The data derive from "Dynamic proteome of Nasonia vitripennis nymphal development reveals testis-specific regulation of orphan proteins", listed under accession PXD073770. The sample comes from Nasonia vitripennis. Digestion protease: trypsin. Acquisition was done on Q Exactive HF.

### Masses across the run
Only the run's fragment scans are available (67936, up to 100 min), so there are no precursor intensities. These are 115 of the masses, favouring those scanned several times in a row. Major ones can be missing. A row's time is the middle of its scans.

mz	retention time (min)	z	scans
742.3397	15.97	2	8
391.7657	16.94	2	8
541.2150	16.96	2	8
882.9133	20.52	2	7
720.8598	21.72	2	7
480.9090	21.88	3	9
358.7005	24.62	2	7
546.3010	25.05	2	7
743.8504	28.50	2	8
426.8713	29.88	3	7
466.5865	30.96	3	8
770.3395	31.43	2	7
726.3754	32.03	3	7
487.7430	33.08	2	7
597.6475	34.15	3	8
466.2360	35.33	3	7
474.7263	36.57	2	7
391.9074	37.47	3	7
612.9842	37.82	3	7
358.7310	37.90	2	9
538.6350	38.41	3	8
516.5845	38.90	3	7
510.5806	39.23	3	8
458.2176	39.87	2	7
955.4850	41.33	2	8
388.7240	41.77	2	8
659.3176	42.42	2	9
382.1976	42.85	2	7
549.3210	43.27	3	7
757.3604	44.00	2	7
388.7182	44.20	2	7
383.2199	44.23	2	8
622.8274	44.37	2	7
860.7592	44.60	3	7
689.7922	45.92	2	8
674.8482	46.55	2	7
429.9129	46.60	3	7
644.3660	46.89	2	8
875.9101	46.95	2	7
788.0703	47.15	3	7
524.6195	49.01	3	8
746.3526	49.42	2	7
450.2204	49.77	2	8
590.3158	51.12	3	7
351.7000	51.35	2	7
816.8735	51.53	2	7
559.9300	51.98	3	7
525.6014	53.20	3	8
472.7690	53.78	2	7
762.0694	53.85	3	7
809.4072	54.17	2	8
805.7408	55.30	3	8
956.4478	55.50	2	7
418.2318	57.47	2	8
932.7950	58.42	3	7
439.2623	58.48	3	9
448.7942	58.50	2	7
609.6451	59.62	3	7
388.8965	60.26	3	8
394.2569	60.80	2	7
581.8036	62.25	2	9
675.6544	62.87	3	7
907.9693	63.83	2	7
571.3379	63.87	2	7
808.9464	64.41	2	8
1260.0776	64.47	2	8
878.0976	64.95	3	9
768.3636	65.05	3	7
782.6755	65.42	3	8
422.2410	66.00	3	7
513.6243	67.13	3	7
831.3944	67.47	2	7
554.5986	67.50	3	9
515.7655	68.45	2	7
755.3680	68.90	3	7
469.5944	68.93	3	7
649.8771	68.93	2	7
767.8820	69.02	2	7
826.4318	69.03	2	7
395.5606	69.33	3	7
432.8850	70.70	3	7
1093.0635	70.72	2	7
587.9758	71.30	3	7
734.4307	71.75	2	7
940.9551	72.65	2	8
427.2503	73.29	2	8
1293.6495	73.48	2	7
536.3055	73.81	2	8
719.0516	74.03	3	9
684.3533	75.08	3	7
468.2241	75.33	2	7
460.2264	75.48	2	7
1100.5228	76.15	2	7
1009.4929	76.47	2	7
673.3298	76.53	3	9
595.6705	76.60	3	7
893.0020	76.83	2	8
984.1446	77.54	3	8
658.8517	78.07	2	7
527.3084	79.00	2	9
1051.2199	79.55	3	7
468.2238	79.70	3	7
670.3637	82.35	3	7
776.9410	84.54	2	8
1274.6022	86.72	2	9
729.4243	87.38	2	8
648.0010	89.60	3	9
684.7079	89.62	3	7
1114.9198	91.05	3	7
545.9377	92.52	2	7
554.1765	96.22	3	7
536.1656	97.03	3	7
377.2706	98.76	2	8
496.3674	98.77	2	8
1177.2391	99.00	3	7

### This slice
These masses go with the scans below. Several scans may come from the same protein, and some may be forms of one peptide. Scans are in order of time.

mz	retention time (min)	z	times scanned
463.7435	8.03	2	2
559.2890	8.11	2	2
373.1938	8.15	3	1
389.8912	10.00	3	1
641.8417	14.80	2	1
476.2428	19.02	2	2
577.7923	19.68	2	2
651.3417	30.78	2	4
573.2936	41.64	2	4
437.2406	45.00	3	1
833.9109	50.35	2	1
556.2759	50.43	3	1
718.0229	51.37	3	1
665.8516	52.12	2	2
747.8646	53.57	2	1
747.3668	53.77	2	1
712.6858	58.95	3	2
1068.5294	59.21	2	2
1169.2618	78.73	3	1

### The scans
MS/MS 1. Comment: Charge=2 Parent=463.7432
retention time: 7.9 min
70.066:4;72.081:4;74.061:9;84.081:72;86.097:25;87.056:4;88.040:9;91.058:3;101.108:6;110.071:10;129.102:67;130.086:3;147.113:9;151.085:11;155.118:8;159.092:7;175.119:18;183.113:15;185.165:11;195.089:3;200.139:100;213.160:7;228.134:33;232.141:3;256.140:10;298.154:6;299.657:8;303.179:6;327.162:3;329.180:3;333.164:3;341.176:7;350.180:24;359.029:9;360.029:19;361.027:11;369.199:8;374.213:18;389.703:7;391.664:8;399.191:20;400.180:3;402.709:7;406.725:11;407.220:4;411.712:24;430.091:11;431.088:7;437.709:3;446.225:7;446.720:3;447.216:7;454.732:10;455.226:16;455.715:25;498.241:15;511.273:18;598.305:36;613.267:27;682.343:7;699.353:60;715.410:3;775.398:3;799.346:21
What it could be: {"NLTSHAQR": "almost certain, 99%"}
Identified fragments: immonium T = 74.061, immonium L/I = 86.097, a1 = 87.056, immonium H = 110.071, y1 = 175.119, a2 = 200.139, b2 = 228.134, y4^2 = 256.140, y5^2 = 299.657, y2 = 303.179, b3 = 329.180, y6-18^2 = 341.176, y6^2 = 350.180, y3 = 374.213, b4-17 = 399.191, y7^2 = 406.725, p-17^2 = 455.226, y4 = 511.273, y5 = 598.305, y6 = 699.353

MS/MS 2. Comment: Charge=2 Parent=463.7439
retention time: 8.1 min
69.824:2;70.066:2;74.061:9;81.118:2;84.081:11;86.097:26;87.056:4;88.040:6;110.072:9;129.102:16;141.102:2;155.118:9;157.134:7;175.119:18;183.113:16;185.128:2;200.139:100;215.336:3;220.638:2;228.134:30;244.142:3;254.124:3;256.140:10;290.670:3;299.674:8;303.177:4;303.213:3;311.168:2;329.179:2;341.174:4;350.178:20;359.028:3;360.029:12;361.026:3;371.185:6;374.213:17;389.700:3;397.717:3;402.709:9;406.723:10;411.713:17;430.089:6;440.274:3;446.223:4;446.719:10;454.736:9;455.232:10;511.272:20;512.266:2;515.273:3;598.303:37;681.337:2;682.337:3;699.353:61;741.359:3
Same precursor as scan 1 and at about the same time. The peaks in common include scan 1's y2, y3, y4, y4^2, y5, y6, y6^2 and y7^2.
What it could be: {"NLTSHAQR": "almost certain, 99%"}
Identified fragments: immonium T = 74.061, immonium L/I = 86.097, a1 = 87.056, immonium H = 110.072, y1 = 175.119, a2 = 200.139, b2 = 228.134, y4^2 = 256.140, y2 = 303.177, b3-18 = 311.168, b3 = 329.179, y6-18^2 = 341.174, y6^2 = 350.178, y3 = 374.213, y7-18^2 = 397.717, y7^2 = 406.723, p-18^2 = 454.736, p-17^2 = 455.232, y4 = 511.272, y5 = 598.303, y6-18 = 681.337, y6 = 699.353

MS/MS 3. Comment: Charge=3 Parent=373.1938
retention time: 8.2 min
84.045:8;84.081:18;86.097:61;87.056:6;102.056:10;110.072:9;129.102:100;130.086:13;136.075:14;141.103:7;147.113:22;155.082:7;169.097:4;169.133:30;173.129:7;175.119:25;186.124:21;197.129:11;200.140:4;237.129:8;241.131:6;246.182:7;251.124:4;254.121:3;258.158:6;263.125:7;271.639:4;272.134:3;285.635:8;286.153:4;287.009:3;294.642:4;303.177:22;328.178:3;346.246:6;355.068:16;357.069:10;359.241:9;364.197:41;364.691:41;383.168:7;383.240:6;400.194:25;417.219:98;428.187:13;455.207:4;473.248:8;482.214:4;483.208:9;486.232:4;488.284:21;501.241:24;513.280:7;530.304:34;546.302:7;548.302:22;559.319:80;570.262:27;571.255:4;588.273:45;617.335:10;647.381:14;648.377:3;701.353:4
What it could be: {"TRNESLNQR": "almost certain, 99%"}
Identified fragments: immonium E-18 = 84.045, immonium L/I = 86.097, immonium N = 87.056, immonium E = 102.056, y1 = 175.119, b2-17 = 241.131, b4^2 = 251.124, b2 = 258.158, b5-18^2 = 285.635, y2-17 = 286.153, b5^2 = 294.642, y2 = 303.177, y6-18^2 = 364.691, y3-17 = 400.194, y3 = 417.219, a4 = 473.248, b4 = 501.241, y4-17 = 513.280, y4 = 530.304, b5-18 = 570.262, b5 = 588.273, y5 = 617.335, b6 = 701.353

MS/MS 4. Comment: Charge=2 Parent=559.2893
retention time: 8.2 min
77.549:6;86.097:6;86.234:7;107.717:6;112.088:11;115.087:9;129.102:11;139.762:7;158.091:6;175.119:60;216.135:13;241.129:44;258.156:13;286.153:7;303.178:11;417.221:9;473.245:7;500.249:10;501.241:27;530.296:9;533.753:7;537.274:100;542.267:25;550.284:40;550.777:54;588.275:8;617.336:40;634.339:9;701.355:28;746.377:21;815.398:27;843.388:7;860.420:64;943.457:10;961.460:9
The same neutral mass as scan 3, in a different charge state and at about the same time. Recurring here: scan 3's b4, b5, b6, y1, y2, y3, y4 and y5.
What it could be: {"TRNESLNQR": "almost certain, 99%"}
Identified fragments: immonium L/I = 86.097, immonium R-17 = 112.088, y1-17 = 158.091, y1 = 175.119, b2-17 = 241.129, b2 = 258.156, y2-17 = 286.153, y2 = 303.178, y3 = 417.221, a4 = 473.245, y8-17^2 = 500.249, b4 = 501.241, y4 = 530.296, p-18^2 = 550.284, p-17^2 = 550.777, b5 = 588.275, y5 = 617.336, b6 = 701.355, y6 = 746.377, b7 = 815.398, y7-17 = 843.388, y7 = 860.420, b8 = 943.457

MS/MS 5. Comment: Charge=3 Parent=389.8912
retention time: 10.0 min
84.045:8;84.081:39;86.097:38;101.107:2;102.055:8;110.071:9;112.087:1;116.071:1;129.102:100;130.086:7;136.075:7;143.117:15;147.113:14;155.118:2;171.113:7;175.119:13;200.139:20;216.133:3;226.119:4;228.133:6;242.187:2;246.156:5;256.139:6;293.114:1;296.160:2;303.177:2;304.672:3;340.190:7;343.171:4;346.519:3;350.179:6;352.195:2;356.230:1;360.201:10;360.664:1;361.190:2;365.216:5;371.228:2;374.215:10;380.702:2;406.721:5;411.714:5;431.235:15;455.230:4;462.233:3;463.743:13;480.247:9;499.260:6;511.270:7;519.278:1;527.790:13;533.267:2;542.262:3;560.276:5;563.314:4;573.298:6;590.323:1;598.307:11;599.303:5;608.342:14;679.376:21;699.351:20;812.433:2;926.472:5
Against scan 2, this peptide measures about 241.18 Da heavier. The peaks in common include that scan's y2, y3, y4, y4^2, y5, y6, y6^2 and y7^2.
What it could be: {"IKNLTSHAQR": "almost certain, 99%"}
Identified fragments: immonium Q-17 = 84.045, immonium K-17 = 84.081, immonium L/I = 86.097, immonium K = 101.107, immonium H = 110.071, immonium R-17 = 112.087, y1 = 175.119, b2 = 242.187, y4^2 = 256.139, y2 = 303.177, y6^2 = 350.179, y9^3 = 352.195, b3 = 356.230, y3 = 374.215, y7^2 = 406.721, y8-17^2 = 455.230, y8^2 = 463.743, y4 = 511.270, y9-17^2 = 519.278, y9^2 = 527.790, y5 = 598.307, y6 = 699.351, y7 = 812.433, y8 = 926.472
Likely co-fragmented peptide: VAKDFAK (2+, m/z 389.73): y1 = 147.113, b2 = 171.113, y3 = 365.216, y4 = 480.247, y5 = 608.342, y6 = 679.376

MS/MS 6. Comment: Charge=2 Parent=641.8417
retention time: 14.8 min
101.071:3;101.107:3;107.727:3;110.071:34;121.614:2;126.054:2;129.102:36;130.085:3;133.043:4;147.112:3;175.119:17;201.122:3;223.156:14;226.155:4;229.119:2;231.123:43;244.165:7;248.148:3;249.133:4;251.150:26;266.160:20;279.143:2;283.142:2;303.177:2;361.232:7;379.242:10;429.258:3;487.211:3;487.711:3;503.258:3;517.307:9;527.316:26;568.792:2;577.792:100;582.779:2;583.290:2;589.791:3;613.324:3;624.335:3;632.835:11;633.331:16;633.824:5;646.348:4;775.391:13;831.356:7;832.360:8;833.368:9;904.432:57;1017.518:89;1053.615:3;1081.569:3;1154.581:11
What it could be: {"KHLEEETLQR": "almost certain, 99%"}
Identified fragments: immonium Q = 101.071, a1 = 101.107, immonium H = 110.071, y1 = 175.119, internal HL-28 = 223.156, b2-18 = 248.148, b2-17 = 249.133, internal HL = 251.150, b2 = 266.160, y2 = 303.177, b3-18 = 361.232, b3 = 379.242, y4 = 517.307, y9^2 = 577.792, p-18^2 = 632.835, p-17^2 = 633.331, y5 = 646.348, y6 = 775.391, y7 = 904.432, y8 = 1017.518, y9 = 1154.581

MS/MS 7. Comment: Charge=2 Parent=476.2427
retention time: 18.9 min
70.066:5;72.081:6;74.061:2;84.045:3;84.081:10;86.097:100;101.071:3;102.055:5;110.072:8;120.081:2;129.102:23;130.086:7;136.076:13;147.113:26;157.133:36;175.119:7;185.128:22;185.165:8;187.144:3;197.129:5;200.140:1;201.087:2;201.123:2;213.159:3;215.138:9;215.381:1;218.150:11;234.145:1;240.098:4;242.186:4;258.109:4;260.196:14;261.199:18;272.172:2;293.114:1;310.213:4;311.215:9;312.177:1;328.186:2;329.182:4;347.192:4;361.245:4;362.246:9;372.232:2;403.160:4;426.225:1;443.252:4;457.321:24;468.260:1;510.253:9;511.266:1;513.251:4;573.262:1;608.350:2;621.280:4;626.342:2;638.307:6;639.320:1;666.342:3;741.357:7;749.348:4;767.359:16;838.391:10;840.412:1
What it could be: {"LAEQYEAK": "almost certain, 99%"}
Identified fragments: immonium E-18 = 84.045, immonium K-17 = 84.081, immonium L/I = 86.097, immonium Q = 101.071, immonium E = 102.055, y1-18 = 129.102, y1-17 = 130.086, immonium Y = 136.076, y1 = 147.113, a2 = 157.133, b2 = 185.128, y2-18 = 200.140, internal AE = 201.087, y2-17 = 201.123, y2 = 218.150, internal EQ-18 = 240.098, internal EQ = 258.109, internal YE = 293.114, y3-18 = 329.182, y3 = 347.192, y4 = 510.253, y5-17 = 621.280, y5 = 638.307, y6-18 = 749.348, y6 = 767.359, y7 = 838.391

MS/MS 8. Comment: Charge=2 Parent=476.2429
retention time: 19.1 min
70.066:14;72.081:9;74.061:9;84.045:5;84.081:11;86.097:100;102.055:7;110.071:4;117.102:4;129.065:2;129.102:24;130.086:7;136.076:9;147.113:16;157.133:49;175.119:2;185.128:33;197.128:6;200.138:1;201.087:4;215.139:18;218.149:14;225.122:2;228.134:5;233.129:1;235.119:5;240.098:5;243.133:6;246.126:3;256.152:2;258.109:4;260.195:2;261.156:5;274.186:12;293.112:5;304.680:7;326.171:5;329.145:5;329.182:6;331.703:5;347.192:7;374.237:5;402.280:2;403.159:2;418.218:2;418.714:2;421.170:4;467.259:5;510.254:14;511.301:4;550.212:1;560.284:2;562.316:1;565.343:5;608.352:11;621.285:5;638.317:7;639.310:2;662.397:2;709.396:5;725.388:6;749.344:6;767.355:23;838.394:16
Same precursor as scan 7 and at about the same time. Recurring here: that scan's b2, y1, y2, y3, y4, y5, y6 and y7.
What it could be: {"LAEQYEAK": "almost certain, 99%"}
Identified fragments: immonium E-18 = 84.045, immonium K-17 = 84.081, immonium L/I = 86.097, immonium E = 102.055, y1-18 = 129.102, y1-17 = 130.086, immonium Y = 136.076, y1 = 147.113, a2 = 157.133, b2 = 185.128, y2-18 = 200.138, internal AE = 201.087, y2 = 218.149, internal EQ-18 = 240.098, internal EQ = 258.109, internal YE = 293.112, internal AEQ = 329.145, y3-18 = 329.182, y3 = 347.192, internal EQY-18 = 403.159, internal EQY = 421.170, y4 = 510.254, internal EQYE = 550.212, y5-17 = 621.285, y5 = 638.317, y6-18 = 749.344, y6 = 767.355, y7 = 838.394
Likely co-fragmented peptide: EITPHINK (2+, m/z 476.27): b2 = 243.133, y2 = 261.156, y3 = 374.237, y4 = 511.301, y5 = 608.352, y6 = 709.396

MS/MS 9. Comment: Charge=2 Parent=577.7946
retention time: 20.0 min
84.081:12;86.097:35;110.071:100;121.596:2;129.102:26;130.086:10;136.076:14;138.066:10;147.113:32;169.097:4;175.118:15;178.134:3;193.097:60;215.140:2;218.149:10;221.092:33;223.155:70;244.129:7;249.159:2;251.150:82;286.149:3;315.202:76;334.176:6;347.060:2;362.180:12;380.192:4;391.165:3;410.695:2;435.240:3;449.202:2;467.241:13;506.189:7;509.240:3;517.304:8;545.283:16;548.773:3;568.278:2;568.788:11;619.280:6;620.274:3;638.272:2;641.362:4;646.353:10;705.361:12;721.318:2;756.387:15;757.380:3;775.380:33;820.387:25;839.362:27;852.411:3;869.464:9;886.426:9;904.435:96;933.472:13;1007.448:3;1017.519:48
Compared with scan 6, this peptide measures about 128.09 Da lighter. The peaks in common include that scan's y1, y4, y5, y6, y7 and y8. Moved by the same mass: that scan's b3 to 251.150 (b2 here).
What it could be: {"HLEEETLQR": "almost certain, 99%"}
Identified fragments: immonium L/I = 86.097, immonium H = 110.071, y1 = 175.118, internal TL = 215.140, a2 = 223.155, b2 = 251.150, y2-17 = 286.149, b3-18 = 362.180, b3 = 380.192, b4 = 509.240, y4 = 517.304, p-18^2 = 568.788, b5-18 = 620.274, b5 = 638.272, y5 = 646.353, b6-18 = 721.318, y6-18 = 757.380, y6 = 775.380, b7 = 852.411, y7-18 = 886.426, y7 = 904.435, y8 = 1017.519
Likely co-fragmented peptide: GYLDKM[+15.9949]DPAK (2+, m/z 577.28): y1 = 147.113, y2 = 218.149, b2 = 221.092, y3 = 315.202, b3 = 334.176, b4 = 449.202, y6 = 705.361, y7 = 820.387, b7 = 839.362, y8 = 933.472, b9 = 1007.448

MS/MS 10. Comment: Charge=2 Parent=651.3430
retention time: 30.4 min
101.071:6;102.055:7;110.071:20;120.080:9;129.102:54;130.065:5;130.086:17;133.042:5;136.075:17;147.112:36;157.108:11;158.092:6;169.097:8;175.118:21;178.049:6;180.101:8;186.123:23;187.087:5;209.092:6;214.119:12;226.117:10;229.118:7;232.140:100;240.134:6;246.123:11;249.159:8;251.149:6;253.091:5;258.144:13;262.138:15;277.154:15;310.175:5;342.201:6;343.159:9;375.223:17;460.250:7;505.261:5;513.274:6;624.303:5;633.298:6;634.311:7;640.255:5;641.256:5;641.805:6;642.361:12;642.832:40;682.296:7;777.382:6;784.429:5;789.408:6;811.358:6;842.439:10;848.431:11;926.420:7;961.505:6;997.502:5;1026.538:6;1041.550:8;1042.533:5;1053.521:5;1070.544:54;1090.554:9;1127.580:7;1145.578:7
What it could be: {"RQVEISEIDGR": "almost certain, 99%"}
Identified fragments: immonium Q = 101.071, immonium E = 102.055, y1-18 = 157.108, y1-17 = 158.092, y1 = 175.118, y2 = 232.140, internal VEI = 342.201, y4 = 460.250, b4 = 513.274, p-17^2 = 642.832, y7 = 789.408, b7 = 842.439, b9-17 = 1053.521, b9 = 1070.544, y10 = 1145.578
Likely co-fragmented peptide: NVELAQM[+15.9949]VQQK (2+, m/z 652.34): y1 = 147.112, b2 = 214.119, b3 = 343.159, y7 = 848.431, y8 = 961.505, y9 = 1090.554

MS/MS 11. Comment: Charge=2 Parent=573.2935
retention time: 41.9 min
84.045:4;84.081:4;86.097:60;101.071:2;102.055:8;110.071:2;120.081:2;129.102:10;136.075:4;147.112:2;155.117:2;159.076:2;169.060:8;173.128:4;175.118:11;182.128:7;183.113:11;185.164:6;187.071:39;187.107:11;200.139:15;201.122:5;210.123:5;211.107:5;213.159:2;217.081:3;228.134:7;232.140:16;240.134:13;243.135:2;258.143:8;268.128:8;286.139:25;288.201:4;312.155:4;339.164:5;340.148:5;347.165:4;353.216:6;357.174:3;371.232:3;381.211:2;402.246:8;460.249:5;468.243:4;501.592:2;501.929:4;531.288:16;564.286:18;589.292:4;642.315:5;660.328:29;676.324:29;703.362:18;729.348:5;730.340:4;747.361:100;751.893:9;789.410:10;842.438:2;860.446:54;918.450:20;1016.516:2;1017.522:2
Against scan 10, this peptide measures about 156.10 Da lighter. The peaks in common include scan 10's y1, y2, y4 and y7. Moved by the same mass: that scan's b4 to 357.174 (b3 here).
What it could be: {"QVEISEIDGR": "almost certain, 99%"}
Identified fragments: immonium E-18 = 84.045, immonium L/I = 86.097, a1 = 101.071, immonium E = 102.055, y1 = 175.118, a2 = 200.139, b2-18 = 210.123, b2-17 = 211.107, b2 = 228.134, y2 = 232.140, b3-18 = 339.164, b3-17 = 340.148, y3 = 347.165, b3 = 357.174, y4 = 460.249, p-18^2 = 564.286, y5 = 589.292, y6 = 676.324, y7 = 789.410, y8 = 918.450, y9 = 1017.522
Likely co-fragmented peptide: EGVLSEENLR (2+, m/z 573.29): b2 = 187.071, b3 = 286.139, y2 = 288.201, y3 = 402.246, y4 = 531.288, y5 = 660.328, y6 = 747.361, y7 = 860.446

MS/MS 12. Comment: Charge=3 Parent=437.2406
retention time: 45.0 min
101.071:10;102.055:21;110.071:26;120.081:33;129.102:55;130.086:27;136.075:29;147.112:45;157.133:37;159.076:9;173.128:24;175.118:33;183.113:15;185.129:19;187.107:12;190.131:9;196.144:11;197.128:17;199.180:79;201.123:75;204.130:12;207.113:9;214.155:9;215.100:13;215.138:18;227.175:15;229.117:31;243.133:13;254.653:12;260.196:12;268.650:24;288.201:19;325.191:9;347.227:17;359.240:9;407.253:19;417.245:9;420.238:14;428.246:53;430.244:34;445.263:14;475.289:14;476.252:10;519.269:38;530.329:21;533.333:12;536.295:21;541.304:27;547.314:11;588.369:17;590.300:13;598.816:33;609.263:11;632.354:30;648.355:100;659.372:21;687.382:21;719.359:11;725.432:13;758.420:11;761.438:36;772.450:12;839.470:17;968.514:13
What it could be: {"IDLENHIQSLK": "almost certain, 99%"}
Identified fragments: immonium Q = 101.071, immonium E = 102.055, immonium H = 110.071, y1-18 = 129.102, y1-17 = 130.086, y1 = 147.112, a2 = 201.123, b2 = 229.117, y2 = 260.196, y3 = 347.227, y7^2 = 420.238, y4 = 475.289, y8-17^2 = 476.252, y9^2 = 541.304, y5 = 588.369, y10-17^2 = 590.300, y10^2 = 598.816, y6 = 725.432, y7 = 839.470, y8 = 968.514

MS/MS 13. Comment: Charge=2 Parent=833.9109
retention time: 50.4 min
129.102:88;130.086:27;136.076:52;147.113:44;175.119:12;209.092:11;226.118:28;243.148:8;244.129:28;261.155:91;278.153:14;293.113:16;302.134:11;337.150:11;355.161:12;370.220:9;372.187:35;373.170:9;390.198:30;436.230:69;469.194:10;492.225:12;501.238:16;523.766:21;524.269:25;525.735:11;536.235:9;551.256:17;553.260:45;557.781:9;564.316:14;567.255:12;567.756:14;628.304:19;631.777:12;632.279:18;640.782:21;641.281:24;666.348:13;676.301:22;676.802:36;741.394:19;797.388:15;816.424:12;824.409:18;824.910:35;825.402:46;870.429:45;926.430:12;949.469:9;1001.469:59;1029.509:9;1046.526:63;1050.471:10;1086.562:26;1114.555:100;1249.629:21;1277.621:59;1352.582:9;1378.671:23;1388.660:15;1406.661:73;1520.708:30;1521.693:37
What it could be: {"VNREEIEMLYENK": "almost certain, 99%"}
Identified fragments: y1-18 = 129.102, y1-17 = 130.086, immonium Y = 136.076, y1 = 147.113, y2-17 = 244.129, y2 = 261.155, internal YE = 293.113, b3 = 370.220, y3-18 = 372.187, y3-17 = 373.170, y3 = 390.198, b8^2 = 501.238, y4-17 = 536.235, y4 = 553.260, b9^2 = 557.781, b5 = 628.304, y10-17^2 = 640.782, y10-17^2+i = 641.281, y5 = 666.348, b6 = 741.394, y6 = 797.388, p-18^2 = 824.910, p-17^2 = 825.402, b7 = 870.429, y7 = 926.430, b8 = 1001.469, a9 = 1086.562, b9 = 1114.555, a10 = 1249.629, b10 = 1277.621, a11 = 1378.671, b11-18 = 1388.660, b11 = 1406.661, b12 = 1520.708
Likely co-fragmented peptide: SVEM[+15.9949]HHEALTEAVPGDNVGFNVK (3+, m/z 832.73): y5 = 564.316, y9 = 949.469, y10 = 1046.526, b9 = 1050.471

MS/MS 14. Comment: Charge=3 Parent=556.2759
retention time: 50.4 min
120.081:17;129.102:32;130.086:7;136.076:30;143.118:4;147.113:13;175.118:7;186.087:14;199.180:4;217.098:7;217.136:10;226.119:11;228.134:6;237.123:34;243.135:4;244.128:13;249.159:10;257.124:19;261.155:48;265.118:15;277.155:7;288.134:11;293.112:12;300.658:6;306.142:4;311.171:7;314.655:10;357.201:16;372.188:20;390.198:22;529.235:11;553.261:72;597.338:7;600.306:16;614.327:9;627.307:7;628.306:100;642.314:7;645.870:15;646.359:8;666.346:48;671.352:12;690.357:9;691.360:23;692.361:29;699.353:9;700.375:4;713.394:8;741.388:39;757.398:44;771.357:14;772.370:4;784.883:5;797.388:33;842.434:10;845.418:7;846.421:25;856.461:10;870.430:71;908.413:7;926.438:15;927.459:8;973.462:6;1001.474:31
Same neutral mass as scan 13, at another charge and at about the same time. Recurring here: scan 13's b7, b8, y1, y2, y3, y4, y5 and y6.
What it could be: {"VNREEIEMLYENK": "almost certain, 99%"}
Identified fragments: y1-18 = 129.102, y1-17 = 130.086, immonium Y = 136.076, y1 = 147.113, internal EI = 243.135, y2-17 = 244.128, internal LY-28 = 249.159, y2 = 261.155, internal YE-28 = 265.118, internal LY = 277.155, internal YE = 293.112, b5-17^2 = 306.142, b5^2 = 314.655, y3-18 = 372.188, y3 = 390.198, internal NREE = 529.235, y4 = 553.261, a5 = 600.306, b5 = 628.306, y5 = 666.346, a6 = 713.394, b6 = 741.388, y6 = 797.388, a7 = 842.434, b7 = 870.430, y7-18 = 908.413, b8 = 1001.474

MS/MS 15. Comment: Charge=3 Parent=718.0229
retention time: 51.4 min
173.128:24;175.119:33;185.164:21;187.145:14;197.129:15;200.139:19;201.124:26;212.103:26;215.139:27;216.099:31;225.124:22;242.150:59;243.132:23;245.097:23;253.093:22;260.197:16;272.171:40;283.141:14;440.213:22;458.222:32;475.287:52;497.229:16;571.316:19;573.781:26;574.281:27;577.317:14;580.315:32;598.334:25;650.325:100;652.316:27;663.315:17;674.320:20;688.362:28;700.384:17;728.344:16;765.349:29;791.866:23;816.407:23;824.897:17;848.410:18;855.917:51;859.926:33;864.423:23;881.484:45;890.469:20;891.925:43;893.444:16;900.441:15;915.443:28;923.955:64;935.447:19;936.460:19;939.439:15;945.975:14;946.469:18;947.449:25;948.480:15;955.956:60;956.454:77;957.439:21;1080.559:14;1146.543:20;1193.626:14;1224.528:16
What it could be: {"LQQSLQELRDQYEAQM[+15.9949]R": "highly likely, 90%"}
Identified fragments: y1 = 175.119, b2-17 = 225.124, b2 = 242.150, b4-17 = 440.213, internal SLQE = 458.222, y10^2 = 663.315, y12^2 = 791.866, b13^2 = 816.407, y13^2 = 848.410, y14-64^2 = 859.926, y14^2 = 891.925, y15-64^2 = 923.955, y15-17^2 = 947.449, y15^2 = 955.956, y15^2+i = 956.454, b10-18 = 1193.626

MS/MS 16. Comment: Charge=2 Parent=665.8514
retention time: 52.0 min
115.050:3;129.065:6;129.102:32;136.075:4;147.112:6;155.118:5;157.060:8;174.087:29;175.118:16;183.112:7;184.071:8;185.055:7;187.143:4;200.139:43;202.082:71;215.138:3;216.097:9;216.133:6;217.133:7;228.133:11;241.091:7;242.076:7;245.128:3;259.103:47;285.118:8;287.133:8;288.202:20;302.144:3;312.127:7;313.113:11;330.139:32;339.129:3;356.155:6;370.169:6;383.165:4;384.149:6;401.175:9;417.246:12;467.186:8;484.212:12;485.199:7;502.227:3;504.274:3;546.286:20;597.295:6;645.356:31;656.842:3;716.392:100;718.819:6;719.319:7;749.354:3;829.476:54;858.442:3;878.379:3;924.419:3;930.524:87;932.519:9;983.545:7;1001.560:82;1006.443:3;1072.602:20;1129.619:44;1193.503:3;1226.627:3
What it could be: {"NSGAATIAVEELR": "almost certain, 99%"}
Identified fragments: internal GA = 129.065, a2 = 174.087, y1 = 175.118, b2-18 = 184.071, b2-17 = 185.055, internal TI-28 = 187.143, b2 = 202.082, internal TI = 215.138, internal SGA = 216.097, b3-18 = 241.091, b3-17 = 242.076, b3 = 259.103, internal SGAA = 287.133, y2 = 288.202, a4 = 302.144, b4-18 = 312.127, b4-17 = 313.113, b4 = 330.139, b5-18 = 383.165, b5-17 = 384.149, b5 = 401.175, y3 = 417.246, b6-18 = 484.212, b6-17 = 485.199, b6 = 502.227, y4 = 546.286, b7-18 = 597.295, y5 = 645.356, p-18^2 = 656.842, y6 = 716.392, y7 = 829.476, y8 = 930.524, y9-18 = 983.545, y9 = 1001.560, y10 = 1072.602, y11 = 1129.619

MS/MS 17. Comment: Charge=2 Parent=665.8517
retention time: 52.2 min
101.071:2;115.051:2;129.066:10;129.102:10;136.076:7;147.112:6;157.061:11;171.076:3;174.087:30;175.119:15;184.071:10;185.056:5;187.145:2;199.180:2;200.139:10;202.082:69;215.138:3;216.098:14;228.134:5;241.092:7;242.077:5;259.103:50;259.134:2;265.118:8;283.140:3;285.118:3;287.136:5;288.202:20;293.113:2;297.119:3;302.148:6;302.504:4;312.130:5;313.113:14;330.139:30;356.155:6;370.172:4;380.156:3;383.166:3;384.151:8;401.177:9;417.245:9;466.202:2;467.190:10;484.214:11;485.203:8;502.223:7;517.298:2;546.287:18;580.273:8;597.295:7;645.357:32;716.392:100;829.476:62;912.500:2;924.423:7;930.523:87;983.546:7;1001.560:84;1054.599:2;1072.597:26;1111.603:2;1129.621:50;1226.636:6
Same precursor as scan 16 and at about the same time. Recurring here: that scan's y4, y5, y6, y7, y8, y9, y10 and y11.
What it could be: {"NSGAATIAVEELR": "almost certain, 99%"}
Identified fragments: internal GA-28 = 101.071, internal GA = 129.066, a2 = 174.087, y1 = 175.119, b2-18 = 184.071, b2-17 = 185.056, internal TI-28 = 187.145, b2 = 202.082, internal TI = 215.138, internal SGA = 216.098, b3-18 = 241.092, b3-17 = 242.077, b3 = 259.103, internal SGAA = 287.136, y2 = 288.202, a4 = 302.148, b4-18 = 312.130, b4-17 = 313.113, b4 = 330.139, b5-18 = 383.166, b5-17 = 384.151, b5 = 401.177, y3 = 417.245, b6-18 = 484.214, b6 = 502.223, y4 = 546.287, b7-18 = 597.295, y5 = 645.357, y6 = 716.392, y7 = 829.476, y8 = 930.523, y9-18 = 983.546, y9 = 1001.560, y10 = 1072.597, y11-18 = 1111.603, y11 = 1129.621

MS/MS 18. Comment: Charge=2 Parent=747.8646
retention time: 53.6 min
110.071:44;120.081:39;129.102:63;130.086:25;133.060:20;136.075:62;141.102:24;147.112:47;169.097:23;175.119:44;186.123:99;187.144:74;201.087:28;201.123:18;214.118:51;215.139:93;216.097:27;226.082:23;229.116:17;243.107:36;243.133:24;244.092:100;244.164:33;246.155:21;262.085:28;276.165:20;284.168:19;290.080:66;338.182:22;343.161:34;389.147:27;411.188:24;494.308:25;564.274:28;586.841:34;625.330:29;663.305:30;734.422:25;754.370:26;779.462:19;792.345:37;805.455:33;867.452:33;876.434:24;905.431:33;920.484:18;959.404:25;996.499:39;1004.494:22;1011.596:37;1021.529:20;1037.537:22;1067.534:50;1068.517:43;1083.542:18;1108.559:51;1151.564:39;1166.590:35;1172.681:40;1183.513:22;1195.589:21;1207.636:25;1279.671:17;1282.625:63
What it could be: {"DQVFQQELTETR picked at isotope +1": "almost certain, 99%"}
Identified fragments: immonium F = 120.081, y1 = 175.119, a2 = 216.097, b2-18 = 226.082, b2 = 244.092, y2 = 276.165, b3 = 343.161, y7 = 876.434, y8 = 1004.494, y9 = 1151.564

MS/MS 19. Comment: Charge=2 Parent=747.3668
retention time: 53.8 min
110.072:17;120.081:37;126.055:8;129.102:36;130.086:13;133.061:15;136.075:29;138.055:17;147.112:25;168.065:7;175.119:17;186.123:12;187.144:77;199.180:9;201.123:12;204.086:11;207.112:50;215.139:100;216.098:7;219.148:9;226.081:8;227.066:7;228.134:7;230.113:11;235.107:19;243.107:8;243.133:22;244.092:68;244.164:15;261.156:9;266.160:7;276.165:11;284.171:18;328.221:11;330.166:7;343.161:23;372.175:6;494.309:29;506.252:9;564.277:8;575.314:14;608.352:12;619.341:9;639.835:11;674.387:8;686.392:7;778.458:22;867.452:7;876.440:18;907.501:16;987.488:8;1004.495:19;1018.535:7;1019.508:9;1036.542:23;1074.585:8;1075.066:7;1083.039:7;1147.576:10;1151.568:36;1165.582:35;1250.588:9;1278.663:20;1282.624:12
What it could be: {"DQVFQQELTETR": "almost certain, 99%"}
Identified fragments: immonium F = 120.081, y1 = 175.119, a2 = 216.098, b2-18 = 226.081, b2-17 = 227.066, b2 = 244.092, y2 = 276.165, b3 = 343.161, y4 = 506.252, y5 = 619.341, y7 = 876.440, y8 = 1004.495, y9 = 1151.568
Likely co-fragmented peptide: TLIEEEGLNPLHK (2+, m/z 746.90): y1 = 147.112, b2 = 215.139, y2 = 284.171, b3 = 328.221, y4 = 494.309, y5 = 608.352, y7 = 778.458, y8 = 907.501, y9 = 1036.542, y10 = 1165.582, y11 = 1278.663

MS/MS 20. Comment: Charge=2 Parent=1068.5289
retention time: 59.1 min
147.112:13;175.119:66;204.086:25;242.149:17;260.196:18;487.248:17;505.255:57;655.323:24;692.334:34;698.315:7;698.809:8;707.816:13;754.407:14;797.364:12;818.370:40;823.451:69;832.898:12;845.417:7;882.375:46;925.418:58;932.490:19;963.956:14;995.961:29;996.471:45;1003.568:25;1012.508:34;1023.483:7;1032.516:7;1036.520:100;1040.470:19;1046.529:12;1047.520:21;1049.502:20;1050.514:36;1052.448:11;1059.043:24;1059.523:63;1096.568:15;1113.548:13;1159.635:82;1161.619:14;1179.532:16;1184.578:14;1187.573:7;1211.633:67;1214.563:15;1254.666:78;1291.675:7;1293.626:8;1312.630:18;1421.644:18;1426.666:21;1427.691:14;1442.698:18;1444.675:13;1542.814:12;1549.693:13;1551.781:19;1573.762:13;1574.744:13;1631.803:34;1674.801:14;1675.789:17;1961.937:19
Relative to scan 15, this peptide measures about 16.00 Da lighter. Recurring here: scan 15's b2 and y1. Moved by the same mass, divided by the ion's charge: scan 15's y10^2 to 655.323.
What it could be: {"LQQSLQELRDQYEAQMR": "highly likely, 90%"}
Identified fragments: y1 = 175.119, b2 = 242.149, y4 = 505.255, y10^2 = 655.323, y6 = 797.364, y7 = 925.418, p-18^2 = 1059.523, b10 = 1211.633, y11-17 = 1421.644, y12-17 = 1549.693, b13 = 1631.803, b16 = 1961.937

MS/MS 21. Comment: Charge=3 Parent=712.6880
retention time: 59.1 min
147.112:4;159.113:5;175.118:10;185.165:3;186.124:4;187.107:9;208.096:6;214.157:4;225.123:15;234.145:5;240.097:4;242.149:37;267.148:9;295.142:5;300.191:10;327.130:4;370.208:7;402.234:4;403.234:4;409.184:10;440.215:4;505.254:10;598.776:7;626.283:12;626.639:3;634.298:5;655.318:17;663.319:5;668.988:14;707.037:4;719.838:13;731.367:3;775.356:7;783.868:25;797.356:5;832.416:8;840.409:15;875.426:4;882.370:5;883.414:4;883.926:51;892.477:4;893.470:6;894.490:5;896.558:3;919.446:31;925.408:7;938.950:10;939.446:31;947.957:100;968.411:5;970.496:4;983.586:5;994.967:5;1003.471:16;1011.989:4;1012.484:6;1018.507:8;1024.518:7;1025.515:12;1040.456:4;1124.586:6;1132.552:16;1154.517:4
The same neutral mass as scan 20, at another charge and at about the same time. Shared peaks include scan 20's b2, y1, y4, y6 and y10^2.
What it could be: {"LQQSLQELRDQYEAQMR": "almost certain, 99%"}
Identified fragments: y1 = 175.118, a2 = 214.157, b2-17 = 225.123, b2 = 242.149, b3 = 370.208, b4-17 = 440.215, y4 = 505.254, y9^2 = 598.776, y5 = 634.298, y10^2 = 655.318, y11^2 = 719.838, y12-17^2 = 775.356, y12^2 = 783.868, y6 = 797.356, y13^2 = 840.409, y14^2 = 883.926, y15-18^2 = 938.950, y15-17^2 = 939.446, y15^2 = 947.957, y16-17^2 = 1003.471, y16^2 = 1011.989, y16^2+i = 1012.484

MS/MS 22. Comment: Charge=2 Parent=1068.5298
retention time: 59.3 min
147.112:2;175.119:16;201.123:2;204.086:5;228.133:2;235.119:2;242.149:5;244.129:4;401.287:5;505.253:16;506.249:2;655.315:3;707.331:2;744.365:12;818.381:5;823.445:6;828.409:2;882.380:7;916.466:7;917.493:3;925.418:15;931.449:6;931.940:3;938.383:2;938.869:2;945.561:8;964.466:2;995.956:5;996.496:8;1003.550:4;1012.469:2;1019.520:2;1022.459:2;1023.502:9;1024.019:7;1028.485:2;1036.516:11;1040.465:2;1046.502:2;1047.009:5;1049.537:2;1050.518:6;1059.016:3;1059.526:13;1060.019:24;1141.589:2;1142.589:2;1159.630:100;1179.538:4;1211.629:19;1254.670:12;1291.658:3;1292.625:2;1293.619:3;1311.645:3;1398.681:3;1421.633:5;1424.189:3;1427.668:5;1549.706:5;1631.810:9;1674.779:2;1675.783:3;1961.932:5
Same precursor as scan 20 and at about the same time. Shared peaks include scan 20's b2, b10, b13, b16, y1, y4, y7 and y10^2.
What it could be: {"LQQSLQELRDQYEAQMR": "highly likely, 90%"}
Identified fragments: y1 = 175.119, b2 = 242.149, y4 = 505.253, y10^2 = 655.315, y7 = 925.418, p-18^2 = 1059.526, p-17^2 = 1060.019, b10 = 1211.629, y11-17 = 1421.633, y12-17 = 1549.706, b13 = 1631.810, b16 = 1961.932

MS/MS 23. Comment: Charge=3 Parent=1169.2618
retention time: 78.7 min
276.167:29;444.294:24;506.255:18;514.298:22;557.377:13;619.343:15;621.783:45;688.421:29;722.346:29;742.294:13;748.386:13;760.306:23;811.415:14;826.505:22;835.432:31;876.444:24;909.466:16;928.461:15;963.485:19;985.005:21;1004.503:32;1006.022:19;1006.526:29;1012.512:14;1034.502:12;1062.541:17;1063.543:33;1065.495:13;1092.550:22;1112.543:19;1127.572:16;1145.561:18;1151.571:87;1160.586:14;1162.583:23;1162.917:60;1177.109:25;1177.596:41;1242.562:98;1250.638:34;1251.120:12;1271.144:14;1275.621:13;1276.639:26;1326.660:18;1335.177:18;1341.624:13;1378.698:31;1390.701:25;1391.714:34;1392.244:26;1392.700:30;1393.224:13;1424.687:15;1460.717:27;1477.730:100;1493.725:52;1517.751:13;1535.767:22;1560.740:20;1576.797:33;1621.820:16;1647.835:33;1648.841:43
What it could be: {"IDLENHIQSLKEDISFKDQVFQQELTETR picked at isotope +2": "almost certain, 99%"}
Identified fragments: y2 = 276.167, y4 = 506.255, y5 = 619.343, b6 = 722.346, y6 = 748.386, y13^2 = 811.415, b7 = 835.432, y7 = 876.444, y15^2 = 928.461, b8 = 963.485, y16^2 = 985.005, y8 = 1004.503, b17^2 = 1006.022, b17^2+i = 1006.526, b18^2 = 1063.543, b19^2 = 1127.572, y9 = 1151.571, p-18^3 = 1162.583, p-17^3 = 1162.917, b20^2 = 1177.109, y10 = 1250.638, y21^2 = 1271.144, y22-17^2 = 1326.660, y22^2 = 1335.177, y11 = 1378.698, y23^2 = 1391.714, y12 = 1493.725, b13-18 = 1517.751, b13 = 1535.767, y13 = 1621.820, b14 = 1648.841

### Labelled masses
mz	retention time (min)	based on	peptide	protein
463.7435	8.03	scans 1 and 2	NLTSHAQR	Lamin Dm0 (A0A7M7GAW3)
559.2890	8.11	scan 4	TRNESLNQR	Lamin Dm0 (A0A7M7GAW3)
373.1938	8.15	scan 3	TRNESLNQR	Lamin Dm0 (A0A7M7GAW3)
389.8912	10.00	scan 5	IKNLTSHAQR	Lamin Dm0 (A0A7M7GAW3)
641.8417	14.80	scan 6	KHLEEETLQR	Lamin Dm0 (A0A7M7GAW3)
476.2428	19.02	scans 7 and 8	LAEQYEAK	Lamin Dm0 (A0A7M7GAW3)
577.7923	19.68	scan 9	HLEEETLQR	Lamin Dm0 (A0A7M7GAW3)
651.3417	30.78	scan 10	RQVEISEIDGR	Lamin Dm0 (A0A7M7GAW3)
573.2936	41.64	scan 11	QVEISEIDGR	Lamin Dm0 (A0A7M7GAW3)
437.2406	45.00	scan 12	IDLENHIQSLK	Lamin Dm0 (A0A7M7GAW3)
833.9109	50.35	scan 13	VNREEIEMLYENK	Lamin Dm0 (A0A7M7GAW3)
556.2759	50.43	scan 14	VNREEIEMLYENK	Lamin Dm0 (A0A7M7GAW3)
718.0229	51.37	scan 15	LQQSLQELRDQYEAQM[+15.9949]R	Lamin Dm0 (A0A7M7GAW3)
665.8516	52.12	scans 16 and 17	NSGAATIAVEELR	Lamin Dm0 (A0A7M7GAW3)
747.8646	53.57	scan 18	DQVFQQELTETR picked at isotope +1	Lamin Dm0 (A0A7M7GAW3)
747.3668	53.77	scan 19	DQVFQQELTETR	Lamin Dm0 (A0A7M7GAW3)
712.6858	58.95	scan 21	LQQSLQELRDQYEAQMR	Lamin Dm0 (A0A7M7GAW3)
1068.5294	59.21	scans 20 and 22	LQQSLQELRDQYEAQMR	Lamin Dm0 (A0A7M7GAW3)
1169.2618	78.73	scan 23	IDLENHIQSLKEDISFKDQVFQQELTETR picked at isotope +2	Lamin Dm0 (A0A7M7GAW3)

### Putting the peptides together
- Scans 1, 2, 3, 4, 5, 6, 7, 8, 9, 10, 11, 12, 13, 14, 15, 16, 17, 18, 19, 20, 21, 22 and 23: 14 peptides of Lamin Dm0 (100122279, A0A7M7GAW3). These scans cover residues 201-239, 242-313 and 317-325 of its 603 residues.